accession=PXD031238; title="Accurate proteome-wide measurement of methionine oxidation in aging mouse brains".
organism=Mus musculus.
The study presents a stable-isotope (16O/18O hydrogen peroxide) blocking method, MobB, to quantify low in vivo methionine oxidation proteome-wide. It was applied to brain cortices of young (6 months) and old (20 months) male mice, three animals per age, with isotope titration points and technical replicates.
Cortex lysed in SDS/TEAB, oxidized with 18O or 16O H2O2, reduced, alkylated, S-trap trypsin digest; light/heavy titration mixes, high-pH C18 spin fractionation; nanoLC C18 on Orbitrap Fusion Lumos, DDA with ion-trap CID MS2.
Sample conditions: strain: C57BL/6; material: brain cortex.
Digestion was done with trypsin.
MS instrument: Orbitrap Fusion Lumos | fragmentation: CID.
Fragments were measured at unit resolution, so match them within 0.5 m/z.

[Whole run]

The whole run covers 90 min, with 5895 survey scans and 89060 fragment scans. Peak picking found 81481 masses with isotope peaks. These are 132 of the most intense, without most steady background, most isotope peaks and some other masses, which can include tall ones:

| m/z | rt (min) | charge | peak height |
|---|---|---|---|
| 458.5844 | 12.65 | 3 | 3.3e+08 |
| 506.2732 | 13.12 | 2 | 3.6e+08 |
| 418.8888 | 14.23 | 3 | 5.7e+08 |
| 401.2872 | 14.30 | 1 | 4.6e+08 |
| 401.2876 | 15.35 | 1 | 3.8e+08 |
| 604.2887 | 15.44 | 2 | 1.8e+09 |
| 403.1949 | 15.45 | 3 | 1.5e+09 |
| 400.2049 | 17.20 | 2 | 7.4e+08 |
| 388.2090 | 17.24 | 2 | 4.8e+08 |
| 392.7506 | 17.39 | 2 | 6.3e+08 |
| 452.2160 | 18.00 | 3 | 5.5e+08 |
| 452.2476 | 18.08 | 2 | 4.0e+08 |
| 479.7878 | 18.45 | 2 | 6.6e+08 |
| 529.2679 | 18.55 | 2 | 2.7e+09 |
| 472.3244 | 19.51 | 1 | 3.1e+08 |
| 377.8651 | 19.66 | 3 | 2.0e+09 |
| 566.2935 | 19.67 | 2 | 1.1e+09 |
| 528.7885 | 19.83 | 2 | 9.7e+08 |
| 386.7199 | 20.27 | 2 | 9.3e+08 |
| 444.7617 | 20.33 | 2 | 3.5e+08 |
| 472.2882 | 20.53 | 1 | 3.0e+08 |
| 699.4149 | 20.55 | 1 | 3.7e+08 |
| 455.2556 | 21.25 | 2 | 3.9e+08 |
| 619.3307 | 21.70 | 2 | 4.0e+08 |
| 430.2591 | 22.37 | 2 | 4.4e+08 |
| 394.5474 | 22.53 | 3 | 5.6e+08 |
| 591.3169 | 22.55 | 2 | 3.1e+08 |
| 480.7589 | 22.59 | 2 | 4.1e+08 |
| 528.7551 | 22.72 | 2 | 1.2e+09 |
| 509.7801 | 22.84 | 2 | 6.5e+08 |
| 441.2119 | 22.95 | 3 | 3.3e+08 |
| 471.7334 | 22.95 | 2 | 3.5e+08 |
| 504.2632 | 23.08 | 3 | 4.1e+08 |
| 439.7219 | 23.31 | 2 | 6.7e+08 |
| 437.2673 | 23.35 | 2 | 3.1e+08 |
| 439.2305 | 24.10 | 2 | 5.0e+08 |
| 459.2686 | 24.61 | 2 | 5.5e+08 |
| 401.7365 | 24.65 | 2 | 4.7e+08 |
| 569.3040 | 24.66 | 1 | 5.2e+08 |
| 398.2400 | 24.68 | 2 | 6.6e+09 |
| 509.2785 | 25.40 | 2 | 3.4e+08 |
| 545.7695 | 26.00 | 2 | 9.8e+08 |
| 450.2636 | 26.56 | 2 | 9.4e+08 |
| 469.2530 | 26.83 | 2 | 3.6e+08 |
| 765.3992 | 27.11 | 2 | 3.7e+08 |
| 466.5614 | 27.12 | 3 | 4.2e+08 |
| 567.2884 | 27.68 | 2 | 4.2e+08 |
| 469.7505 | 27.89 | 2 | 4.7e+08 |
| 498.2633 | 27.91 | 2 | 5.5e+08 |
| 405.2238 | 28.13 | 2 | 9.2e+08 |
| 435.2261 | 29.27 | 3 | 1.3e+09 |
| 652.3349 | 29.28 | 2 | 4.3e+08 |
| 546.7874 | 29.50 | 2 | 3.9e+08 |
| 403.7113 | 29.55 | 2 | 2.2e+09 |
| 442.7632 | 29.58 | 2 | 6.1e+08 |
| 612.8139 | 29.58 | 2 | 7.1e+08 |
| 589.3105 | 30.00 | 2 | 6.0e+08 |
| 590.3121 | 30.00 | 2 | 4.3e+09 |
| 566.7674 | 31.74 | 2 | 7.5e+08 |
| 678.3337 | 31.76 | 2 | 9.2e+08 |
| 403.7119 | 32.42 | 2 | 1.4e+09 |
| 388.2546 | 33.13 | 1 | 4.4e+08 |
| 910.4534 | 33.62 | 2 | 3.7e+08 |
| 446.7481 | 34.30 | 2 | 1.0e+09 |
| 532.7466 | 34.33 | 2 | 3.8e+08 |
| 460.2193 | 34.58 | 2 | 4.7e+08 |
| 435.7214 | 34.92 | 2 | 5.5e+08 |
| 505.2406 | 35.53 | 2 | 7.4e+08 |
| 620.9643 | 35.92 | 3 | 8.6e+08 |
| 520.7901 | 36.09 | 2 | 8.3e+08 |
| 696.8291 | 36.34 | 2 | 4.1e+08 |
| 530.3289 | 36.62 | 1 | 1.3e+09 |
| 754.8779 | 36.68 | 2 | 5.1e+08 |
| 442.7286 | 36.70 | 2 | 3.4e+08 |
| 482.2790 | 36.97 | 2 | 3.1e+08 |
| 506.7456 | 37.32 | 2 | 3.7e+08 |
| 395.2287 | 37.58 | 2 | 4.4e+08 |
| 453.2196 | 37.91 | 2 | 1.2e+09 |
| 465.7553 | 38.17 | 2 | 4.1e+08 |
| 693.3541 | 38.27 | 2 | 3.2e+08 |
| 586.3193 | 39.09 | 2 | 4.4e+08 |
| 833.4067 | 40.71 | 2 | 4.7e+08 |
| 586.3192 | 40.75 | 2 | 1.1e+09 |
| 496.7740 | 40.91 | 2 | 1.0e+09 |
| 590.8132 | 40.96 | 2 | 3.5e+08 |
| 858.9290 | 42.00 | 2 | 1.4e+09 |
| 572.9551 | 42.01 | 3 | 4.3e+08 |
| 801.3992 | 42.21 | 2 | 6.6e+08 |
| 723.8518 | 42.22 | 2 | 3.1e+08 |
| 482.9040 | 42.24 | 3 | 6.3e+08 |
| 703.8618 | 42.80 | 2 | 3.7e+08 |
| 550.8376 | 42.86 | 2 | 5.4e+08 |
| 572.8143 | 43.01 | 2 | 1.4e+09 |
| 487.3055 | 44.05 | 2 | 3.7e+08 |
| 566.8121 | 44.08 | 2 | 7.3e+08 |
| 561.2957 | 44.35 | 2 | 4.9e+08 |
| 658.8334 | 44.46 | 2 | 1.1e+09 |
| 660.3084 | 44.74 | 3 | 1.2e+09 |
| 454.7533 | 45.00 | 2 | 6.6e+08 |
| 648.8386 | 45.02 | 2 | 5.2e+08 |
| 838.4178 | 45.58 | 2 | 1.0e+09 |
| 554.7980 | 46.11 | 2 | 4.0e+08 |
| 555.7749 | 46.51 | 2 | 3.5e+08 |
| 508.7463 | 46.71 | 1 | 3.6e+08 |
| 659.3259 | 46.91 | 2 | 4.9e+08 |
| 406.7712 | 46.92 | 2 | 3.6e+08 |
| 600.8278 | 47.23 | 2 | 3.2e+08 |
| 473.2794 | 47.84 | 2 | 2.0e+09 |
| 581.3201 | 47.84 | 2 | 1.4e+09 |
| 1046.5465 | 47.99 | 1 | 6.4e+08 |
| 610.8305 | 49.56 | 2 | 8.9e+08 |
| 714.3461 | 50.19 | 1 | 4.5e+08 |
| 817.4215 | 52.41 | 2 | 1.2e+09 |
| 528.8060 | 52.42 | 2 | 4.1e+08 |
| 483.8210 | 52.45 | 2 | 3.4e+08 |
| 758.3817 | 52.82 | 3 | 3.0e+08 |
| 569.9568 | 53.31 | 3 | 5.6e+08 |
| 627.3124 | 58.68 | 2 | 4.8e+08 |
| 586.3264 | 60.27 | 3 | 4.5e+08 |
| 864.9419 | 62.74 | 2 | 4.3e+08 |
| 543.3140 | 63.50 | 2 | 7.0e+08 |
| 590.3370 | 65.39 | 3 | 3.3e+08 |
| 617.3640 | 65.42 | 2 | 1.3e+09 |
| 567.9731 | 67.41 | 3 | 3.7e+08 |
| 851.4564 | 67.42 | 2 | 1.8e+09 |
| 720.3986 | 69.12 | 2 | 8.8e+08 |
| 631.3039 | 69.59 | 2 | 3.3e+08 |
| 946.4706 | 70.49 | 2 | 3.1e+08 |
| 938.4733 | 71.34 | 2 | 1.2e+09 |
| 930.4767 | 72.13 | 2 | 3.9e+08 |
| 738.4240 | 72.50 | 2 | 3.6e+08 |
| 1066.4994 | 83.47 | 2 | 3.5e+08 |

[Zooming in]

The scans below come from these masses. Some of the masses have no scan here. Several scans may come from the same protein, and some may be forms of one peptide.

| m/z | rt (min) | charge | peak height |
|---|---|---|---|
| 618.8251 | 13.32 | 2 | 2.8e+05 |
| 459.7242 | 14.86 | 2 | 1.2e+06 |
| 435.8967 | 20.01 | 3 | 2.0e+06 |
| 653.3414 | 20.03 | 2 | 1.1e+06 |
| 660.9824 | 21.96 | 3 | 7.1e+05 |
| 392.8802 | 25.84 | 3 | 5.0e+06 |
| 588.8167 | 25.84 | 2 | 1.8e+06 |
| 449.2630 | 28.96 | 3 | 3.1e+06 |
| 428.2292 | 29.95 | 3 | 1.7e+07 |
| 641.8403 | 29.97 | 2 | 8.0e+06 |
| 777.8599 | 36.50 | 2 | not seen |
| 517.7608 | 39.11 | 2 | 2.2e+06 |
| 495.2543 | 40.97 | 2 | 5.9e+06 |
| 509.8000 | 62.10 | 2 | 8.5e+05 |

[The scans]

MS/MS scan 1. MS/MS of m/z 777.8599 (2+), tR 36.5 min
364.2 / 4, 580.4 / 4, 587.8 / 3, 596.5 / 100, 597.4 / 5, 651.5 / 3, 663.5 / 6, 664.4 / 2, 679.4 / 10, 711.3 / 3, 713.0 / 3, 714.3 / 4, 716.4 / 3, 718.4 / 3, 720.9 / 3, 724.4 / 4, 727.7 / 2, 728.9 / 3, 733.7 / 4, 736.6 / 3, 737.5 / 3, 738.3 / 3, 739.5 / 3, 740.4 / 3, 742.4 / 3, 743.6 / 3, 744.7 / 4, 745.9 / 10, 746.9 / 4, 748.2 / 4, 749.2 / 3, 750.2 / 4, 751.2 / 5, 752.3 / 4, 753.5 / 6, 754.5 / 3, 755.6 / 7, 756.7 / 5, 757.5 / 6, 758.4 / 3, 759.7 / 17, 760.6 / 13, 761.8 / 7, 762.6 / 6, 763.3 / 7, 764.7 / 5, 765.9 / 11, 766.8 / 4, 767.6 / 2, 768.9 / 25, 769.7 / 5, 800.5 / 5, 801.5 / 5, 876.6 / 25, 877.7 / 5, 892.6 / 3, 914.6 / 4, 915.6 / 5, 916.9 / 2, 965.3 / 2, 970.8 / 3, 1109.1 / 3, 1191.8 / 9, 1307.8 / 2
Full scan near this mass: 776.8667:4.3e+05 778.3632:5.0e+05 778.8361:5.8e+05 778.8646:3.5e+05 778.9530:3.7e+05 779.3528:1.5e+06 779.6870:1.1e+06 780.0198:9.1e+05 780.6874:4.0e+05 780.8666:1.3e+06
Interpreted peaks: 364.2 is b3, 596.5 is y11++, 651.5 is a6, 663.5 is y6, 664.4 is y6 M+1, 679.4 is b6, 768.9 is parent-H2O++, 876.6 is y8, 877.7 is y8 M+1, 892.6 is b8, 1191.8 is y11, 1307.8 is b12
Top candidate: LC[+47.9847]VPAM[+15.9949]NVNDSVTK (35%)

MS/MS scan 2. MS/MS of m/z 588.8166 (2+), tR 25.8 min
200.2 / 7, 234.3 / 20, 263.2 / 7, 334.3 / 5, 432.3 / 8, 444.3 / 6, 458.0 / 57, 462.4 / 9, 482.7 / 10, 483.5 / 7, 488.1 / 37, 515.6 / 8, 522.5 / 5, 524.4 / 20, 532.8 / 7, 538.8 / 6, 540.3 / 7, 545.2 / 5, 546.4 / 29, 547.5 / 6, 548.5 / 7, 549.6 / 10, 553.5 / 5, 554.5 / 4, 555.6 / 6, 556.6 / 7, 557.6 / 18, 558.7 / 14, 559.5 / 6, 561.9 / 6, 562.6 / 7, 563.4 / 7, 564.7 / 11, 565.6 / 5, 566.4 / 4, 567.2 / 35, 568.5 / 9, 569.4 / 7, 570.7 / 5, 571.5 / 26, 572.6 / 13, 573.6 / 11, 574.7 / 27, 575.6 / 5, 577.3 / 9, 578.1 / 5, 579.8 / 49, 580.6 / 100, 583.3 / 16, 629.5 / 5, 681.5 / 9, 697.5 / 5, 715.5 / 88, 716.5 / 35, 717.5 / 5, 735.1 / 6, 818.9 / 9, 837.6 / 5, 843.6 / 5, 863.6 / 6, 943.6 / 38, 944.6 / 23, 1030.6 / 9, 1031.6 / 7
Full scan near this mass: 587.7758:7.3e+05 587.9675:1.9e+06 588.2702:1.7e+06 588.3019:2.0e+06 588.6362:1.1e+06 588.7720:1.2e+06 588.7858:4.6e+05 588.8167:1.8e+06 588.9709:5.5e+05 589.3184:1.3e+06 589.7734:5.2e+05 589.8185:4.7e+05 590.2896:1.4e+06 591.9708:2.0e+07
Interpreted peaks: 234.3 is y2, 263.2 is b2, 334.3 is b3, 458.0 is y9++, 462.4 is y4 or b4, 515.6 is y10++, 579.8 is parent-H2O++, 715.5 is y7, 716.5 is y7 M+1, 843.6 is y8, 943.6 is b9, 944.6 is b9 M+1, 1030.6 is b10
Top candidate: FN[+0.9840]AKPGVIDSK (99%)

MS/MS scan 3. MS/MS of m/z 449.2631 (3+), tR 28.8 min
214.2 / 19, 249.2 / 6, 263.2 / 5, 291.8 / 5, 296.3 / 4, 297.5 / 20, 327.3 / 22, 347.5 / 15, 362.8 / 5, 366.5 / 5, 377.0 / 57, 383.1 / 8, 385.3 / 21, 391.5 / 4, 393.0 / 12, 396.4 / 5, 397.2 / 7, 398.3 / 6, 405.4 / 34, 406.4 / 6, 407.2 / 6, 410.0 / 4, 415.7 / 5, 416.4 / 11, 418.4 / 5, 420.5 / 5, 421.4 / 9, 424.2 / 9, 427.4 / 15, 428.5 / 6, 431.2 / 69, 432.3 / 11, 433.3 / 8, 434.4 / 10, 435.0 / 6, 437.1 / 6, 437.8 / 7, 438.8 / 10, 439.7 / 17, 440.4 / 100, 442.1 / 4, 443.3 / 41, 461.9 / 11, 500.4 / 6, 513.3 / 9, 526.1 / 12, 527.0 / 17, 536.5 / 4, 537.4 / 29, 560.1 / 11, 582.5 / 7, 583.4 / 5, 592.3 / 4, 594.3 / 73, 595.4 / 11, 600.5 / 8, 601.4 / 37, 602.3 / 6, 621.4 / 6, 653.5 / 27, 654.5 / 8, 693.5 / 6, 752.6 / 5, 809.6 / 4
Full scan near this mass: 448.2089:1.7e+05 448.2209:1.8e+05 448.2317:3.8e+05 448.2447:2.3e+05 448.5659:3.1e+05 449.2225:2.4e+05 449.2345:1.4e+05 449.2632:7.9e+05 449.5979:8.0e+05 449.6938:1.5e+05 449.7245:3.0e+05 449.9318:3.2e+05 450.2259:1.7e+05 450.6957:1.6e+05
Interpreted peaks: 291.8 is b6++, 327.3 is b7++, 377.0 is b8++, 405.4 is b9++, 461.9 is b10++, 526.1 is b11++, 582.5 is b6, 592.3 is y5, 653.5 is b7, 654.5 is b7 M+1, 752.6 is b8, 809.6 is b9
Top candidate: KSPVVAAVGIQM[+15.9949]K isolated at M+2 (70%)

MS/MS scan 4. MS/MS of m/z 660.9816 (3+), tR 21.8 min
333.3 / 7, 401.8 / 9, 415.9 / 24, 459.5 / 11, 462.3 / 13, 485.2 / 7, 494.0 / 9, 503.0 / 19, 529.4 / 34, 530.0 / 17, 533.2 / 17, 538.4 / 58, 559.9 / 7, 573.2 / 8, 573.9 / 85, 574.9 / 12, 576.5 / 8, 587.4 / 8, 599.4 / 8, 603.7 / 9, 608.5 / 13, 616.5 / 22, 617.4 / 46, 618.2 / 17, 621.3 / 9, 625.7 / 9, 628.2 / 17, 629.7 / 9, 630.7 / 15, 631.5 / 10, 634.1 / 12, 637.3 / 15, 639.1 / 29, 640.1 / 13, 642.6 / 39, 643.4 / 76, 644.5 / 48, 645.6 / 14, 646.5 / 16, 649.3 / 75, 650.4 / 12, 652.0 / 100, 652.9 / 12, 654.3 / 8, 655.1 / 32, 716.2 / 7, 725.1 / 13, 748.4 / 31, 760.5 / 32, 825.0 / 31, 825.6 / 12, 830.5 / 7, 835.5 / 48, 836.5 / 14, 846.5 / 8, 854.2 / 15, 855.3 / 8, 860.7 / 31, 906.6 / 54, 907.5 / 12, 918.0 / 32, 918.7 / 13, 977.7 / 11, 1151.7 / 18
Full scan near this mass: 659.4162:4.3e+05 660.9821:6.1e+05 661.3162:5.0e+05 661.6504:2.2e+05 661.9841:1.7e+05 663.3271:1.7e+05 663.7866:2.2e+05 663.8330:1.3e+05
Interpreted peaks: 333.3 is y3, 462.3 is y4, 533.2 is y11++ or y5, 573.2 is b11++, 576.5 is y12++, 616.5 is b5 or b12++, 748.4 is y7, 835.5 is y8, 836.5 is y8 M+1, 906.6 is y9, 907.5 is y9 M+1, 977.7 is y10, 1151.7 is y12
Top candidate: HHPPM[+15.9949]LVSSAASSQAEADK isolated at M+2 (95%)

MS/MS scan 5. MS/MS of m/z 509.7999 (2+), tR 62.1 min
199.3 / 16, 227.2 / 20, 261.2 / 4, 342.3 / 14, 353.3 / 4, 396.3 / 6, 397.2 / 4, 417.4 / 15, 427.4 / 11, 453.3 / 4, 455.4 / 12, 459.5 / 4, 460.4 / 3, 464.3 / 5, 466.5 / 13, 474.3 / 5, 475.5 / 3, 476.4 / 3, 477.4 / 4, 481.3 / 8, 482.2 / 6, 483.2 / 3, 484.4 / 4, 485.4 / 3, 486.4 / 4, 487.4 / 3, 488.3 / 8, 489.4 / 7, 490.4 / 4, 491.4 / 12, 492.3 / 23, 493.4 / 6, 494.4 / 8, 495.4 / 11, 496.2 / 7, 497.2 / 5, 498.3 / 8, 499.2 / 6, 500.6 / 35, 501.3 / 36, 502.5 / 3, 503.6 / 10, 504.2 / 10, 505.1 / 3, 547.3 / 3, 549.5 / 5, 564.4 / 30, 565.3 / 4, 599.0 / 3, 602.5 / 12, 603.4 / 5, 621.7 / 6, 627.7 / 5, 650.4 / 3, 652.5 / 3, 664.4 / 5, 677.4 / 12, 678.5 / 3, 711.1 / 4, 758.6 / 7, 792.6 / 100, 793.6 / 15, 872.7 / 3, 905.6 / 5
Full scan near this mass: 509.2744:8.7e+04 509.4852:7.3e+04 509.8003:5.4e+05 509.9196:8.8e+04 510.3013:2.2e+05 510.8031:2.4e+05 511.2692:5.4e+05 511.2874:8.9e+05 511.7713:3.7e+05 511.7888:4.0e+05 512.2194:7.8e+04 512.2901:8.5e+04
Interpreted peaks: 199.3 is a2, 227.2 is b2, 261.2 is y2, 342.3 is b3, 417.4 is y4, 427.4 is a4, 455.4 is b4, 500.6 is parent-H2O++, 547.3 is y5-NH3, 564.4 is y5, 565.3 is y5 M+1, 602.5 is b5, 603.4 is b5 M+1, 677.4 is y6, 678.5 is y6 M+1, 758.6 is b7, 792.6 is y7, 793.6 is y7 M+1, 872.7 is b8, 905.6 is y8
Top candidate: LLDIFGVNK (99%)

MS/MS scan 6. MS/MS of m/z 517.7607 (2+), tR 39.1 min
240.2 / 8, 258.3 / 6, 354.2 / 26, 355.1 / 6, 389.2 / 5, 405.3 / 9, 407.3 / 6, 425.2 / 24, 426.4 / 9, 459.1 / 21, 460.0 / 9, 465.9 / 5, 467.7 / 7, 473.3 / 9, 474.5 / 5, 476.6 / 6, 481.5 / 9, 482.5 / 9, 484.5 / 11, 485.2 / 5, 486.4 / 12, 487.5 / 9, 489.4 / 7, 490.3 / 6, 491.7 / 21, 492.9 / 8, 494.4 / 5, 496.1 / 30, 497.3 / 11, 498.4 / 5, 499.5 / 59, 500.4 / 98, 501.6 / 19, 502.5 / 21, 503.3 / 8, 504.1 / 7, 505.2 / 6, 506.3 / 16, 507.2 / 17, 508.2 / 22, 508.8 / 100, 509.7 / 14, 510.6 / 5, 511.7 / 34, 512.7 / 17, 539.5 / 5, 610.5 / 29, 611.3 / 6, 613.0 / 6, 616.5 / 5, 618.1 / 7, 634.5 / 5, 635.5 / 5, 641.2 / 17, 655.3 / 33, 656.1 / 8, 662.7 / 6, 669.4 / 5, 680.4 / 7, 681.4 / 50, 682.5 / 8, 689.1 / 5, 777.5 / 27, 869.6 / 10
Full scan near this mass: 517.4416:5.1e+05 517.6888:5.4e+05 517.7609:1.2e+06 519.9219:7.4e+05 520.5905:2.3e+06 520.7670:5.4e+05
Interpreted peaks: 240.2 is b3-H2O, 258.3 is b3, 354.2 is y3, 407.3 is y4-H2O, 425.2 is y4, 426.4 is y4 M+1, 496.1 is y5, 497.3 is y5 M+1, 508.8 is parent-H2O++, 539.5 is b6, 610.5 is b7, 611.3 is b7 M+1, 680.4 is y7, 681.4 is b8, 682.5 is b8 M+1, 777.5 is y8, 869.6 is b10
Top candidate: VSAPPSAASTF (99%)

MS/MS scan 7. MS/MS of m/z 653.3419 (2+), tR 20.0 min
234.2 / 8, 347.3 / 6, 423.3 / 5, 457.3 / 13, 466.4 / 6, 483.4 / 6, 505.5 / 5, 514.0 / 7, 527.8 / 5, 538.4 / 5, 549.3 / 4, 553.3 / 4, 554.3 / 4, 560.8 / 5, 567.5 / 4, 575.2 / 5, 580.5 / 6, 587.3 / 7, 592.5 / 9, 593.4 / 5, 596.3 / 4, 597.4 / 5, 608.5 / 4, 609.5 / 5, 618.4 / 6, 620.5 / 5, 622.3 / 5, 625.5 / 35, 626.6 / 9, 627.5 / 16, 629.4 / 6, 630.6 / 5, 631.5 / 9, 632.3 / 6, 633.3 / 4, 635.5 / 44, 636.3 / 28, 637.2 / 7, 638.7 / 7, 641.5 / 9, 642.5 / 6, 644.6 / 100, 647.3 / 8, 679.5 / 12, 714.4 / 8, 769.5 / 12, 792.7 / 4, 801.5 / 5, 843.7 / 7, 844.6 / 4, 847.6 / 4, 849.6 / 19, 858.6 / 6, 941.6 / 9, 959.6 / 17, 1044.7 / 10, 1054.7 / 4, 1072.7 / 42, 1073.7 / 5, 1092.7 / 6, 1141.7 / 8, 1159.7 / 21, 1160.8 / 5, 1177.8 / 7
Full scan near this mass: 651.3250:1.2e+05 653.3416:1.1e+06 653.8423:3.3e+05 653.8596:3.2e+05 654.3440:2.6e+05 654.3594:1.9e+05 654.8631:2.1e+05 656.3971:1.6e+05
Interpreted peaks: 234.2 is y2, 347.3 is y3, 457.3 is b4, 505.5 is y5, 592.5 is y6, 609.5 is b6-H2O, 627.5 is b6, 644.6 is parent-H2O++, 679.5 is y7, 714.4 is b7, 792.7 is y8, 801.5 is b8, 849.6 is y9, 858.6 is b9, 941.6 is b10-H2O, 959.6 is b10, 1044.7 is a11, 1054.7 is b11-H2O, 1072.7 is b11, 1073.7 is b11 M+1, 1092.7 is y11, 1141.7 is b12-H2O, 1159.7 is b12, 1160.8 is b12 M+1
Top candidate: GRNEGLSSGTLSK (99%)

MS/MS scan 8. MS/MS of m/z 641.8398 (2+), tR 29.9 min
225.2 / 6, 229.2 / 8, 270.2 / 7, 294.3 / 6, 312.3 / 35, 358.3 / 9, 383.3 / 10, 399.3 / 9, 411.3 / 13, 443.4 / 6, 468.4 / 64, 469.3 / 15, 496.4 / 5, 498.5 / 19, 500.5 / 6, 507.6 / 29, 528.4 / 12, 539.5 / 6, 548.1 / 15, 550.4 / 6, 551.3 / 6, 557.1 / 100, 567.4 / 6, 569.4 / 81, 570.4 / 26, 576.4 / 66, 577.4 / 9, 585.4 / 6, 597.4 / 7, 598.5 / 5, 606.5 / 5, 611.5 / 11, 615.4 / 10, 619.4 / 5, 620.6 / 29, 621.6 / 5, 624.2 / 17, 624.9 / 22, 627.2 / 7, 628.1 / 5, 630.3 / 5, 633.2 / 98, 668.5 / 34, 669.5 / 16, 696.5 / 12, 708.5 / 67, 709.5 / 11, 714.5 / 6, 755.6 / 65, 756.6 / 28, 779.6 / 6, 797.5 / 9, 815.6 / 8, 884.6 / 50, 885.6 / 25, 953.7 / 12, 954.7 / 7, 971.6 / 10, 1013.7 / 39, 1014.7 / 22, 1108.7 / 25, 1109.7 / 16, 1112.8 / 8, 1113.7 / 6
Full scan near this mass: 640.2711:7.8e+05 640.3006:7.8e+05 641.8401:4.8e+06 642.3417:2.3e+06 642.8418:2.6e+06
Interpreted peaks: 270.2 is b3, 294.3 is y2-H2O, 312.3 is y2, 399.3 is b4, 411.3 is y3, 468.4 is y4, 469.3 is y4 M+1, 498.5 is y9-H2O++, 500.5 is a5, 507.6 is y9++, 528.4 is b5, 557.1 is y10++, 569.4 is y5, 570.4 is y5 M+1, 597.4 is b6-H2O, 615.4 is b6, 633.2 is parent-H2O++, 668.5 is y6, 669.5 is y6 M+1, 696.5 is b7-H2O, 714.5 is b7, 755.6 is y7, 756.6 is y7 M+1, 797.5 is b8-H2O, 815.6 is b8, 884.6 is y8, 885.6 is y8 M+1, 971.6 is b10, 1013.7 is y9, 1014.7 is y9 M+1, 1108.7 is b11, 1109.7 is b11 M+1, 1112.8 is y10, 1113.7 is y10 M+1
Top candidate: GIVEESVTGVHR (99%)

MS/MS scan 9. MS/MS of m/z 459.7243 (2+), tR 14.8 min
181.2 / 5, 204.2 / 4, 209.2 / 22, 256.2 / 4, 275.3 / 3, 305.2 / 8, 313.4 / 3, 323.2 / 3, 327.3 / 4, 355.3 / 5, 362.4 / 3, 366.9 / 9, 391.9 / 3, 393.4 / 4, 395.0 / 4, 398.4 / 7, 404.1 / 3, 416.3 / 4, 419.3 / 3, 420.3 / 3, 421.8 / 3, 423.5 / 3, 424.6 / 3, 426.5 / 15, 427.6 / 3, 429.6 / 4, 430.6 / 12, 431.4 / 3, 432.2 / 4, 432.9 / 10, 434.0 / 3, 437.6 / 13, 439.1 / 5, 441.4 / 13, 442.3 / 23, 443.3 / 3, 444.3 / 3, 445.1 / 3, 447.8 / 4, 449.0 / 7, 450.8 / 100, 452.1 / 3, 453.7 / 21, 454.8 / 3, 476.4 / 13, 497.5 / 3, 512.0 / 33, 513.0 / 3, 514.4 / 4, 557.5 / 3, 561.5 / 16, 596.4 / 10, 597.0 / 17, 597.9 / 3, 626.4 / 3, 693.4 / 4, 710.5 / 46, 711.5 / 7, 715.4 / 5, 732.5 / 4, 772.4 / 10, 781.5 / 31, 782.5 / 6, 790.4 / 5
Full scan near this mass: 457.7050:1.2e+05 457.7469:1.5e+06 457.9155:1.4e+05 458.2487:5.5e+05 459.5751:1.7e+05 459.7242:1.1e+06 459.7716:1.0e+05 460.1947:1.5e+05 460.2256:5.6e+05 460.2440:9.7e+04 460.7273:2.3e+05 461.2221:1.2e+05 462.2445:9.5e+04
Interpreted peaks: 181.2 is a2, 204.2 is y2, 209.2 is b2, 275.3 is y3, 305.2 is b3-H2O, 323.2 is b3, 442.3 is a4, 450.8 is parent-H2O++, 596.4 is y6, 626.4 is b6-H2O, 693.4 is y7-NH3, 710.5 is y7, 711.5 is y7 M+1, 715.4 is b7, 772.4 is b8, 781.5 is y8, 782.5 is y8 M+1
Top candidate: HANFSSAGK (99%)

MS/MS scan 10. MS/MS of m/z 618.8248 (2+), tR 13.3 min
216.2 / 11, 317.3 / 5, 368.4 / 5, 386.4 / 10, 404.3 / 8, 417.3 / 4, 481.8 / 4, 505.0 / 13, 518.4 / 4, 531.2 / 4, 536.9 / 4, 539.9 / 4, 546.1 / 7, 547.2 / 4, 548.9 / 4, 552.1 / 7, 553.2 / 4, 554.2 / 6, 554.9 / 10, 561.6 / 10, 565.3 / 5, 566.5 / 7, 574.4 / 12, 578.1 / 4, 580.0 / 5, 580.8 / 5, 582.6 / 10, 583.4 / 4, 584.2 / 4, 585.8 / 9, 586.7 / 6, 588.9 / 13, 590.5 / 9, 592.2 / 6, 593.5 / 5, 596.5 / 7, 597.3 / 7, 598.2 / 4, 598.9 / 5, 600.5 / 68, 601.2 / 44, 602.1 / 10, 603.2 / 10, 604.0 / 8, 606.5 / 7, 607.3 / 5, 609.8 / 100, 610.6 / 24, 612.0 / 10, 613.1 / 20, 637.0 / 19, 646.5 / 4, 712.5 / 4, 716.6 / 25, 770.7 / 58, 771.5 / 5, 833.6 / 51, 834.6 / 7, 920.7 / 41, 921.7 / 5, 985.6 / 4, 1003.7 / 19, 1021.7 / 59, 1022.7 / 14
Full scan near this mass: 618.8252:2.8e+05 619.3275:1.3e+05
Interpreted peaks: 216.2 is b2, 386.4 is b4-H2O, 404.3 is b4, 600.5 is b6, 609.8 is parent-H2O++, 833.6 is y9, 834.6 is y9 M+1, 920.7 is y10, 921.7 is y10 M+1, 985.6 is b11-H2O, 1003.7 is b11, 1021.7 is y11, 1022.7 is y11 M+1
Top candidate: SKTSPVASGSTSK (99%)

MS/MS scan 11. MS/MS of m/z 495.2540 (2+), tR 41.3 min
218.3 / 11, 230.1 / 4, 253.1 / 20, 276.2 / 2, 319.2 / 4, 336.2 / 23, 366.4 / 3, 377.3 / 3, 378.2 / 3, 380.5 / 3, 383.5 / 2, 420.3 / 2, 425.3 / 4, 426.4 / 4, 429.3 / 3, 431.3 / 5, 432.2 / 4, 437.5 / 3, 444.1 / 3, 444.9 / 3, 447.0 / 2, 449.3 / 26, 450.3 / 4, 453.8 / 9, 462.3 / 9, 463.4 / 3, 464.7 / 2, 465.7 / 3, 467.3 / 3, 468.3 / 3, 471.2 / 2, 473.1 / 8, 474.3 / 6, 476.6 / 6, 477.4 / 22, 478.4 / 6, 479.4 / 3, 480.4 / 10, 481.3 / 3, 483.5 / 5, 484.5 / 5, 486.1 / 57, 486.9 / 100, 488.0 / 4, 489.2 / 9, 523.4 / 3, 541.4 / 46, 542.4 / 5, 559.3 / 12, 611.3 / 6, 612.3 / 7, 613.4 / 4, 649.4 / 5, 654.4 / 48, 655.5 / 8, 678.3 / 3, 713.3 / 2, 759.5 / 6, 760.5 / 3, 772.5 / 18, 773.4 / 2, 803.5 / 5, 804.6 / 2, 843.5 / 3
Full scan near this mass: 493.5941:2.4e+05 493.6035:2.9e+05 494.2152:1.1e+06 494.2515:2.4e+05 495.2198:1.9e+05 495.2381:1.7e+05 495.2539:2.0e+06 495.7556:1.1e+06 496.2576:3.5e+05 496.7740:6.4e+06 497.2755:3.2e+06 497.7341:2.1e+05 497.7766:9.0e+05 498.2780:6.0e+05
Interpreted peaks: none
Top candidate: no reliable match

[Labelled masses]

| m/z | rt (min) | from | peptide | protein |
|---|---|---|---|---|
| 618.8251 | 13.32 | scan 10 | SKTSPVASGSTSK | Cep170 |
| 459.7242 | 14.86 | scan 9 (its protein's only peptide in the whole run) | HANFSSAGK | Nalcn (rests on one peptide) |
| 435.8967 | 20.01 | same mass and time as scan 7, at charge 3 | GRNEGLSSGTLSK | Trio |
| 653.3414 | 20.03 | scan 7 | GRNEGLSSGTLSK | Trio |
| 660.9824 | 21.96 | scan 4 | HHPPM[+15.9949]LVSSAASSQAEADK isolated at M+2 | Trio |
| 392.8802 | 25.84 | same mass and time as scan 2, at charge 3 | FN[+0.9840]AKPGVIDSK | Dlg2 |
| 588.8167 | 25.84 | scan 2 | FN[+0.9840]AKPGVIDSK | Dlg2 |
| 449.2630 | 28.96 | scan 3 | KSPVVAAVGIQM[+15.9949]K isolated at M+2 (uncertain) | Cacna2d3, if the peptide is right |
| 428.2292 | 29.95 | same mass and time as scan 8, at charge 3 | GIVEESVTGVHR | Ahcyl1 (or a close relative) |
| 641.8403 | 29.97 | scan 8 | GIVEESVTGVHR | Ahcyl1 (or a close relative) |
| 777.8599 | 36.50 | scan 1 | LC[+47.9847]VPAM[+15.9949]NVNDSVTK (only a guess) | Ahcyl1 (or a close relative), if the peptide is right |
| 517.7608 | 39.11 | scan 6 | VSAPPSAASTF | Synpo |
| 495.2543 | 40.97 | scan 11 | unknown | - |
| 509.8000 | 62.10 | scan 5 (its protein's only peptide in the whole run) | LLDIFGVNK | Trpm3 (rests on one peptide) |

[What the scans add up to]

- Scans 4 and 7: 2 peptides of Triple functional domain protein (Trio, Q0KL02). These scans cover residues 1834-1846 and 2348-2366 of its 3102 residues.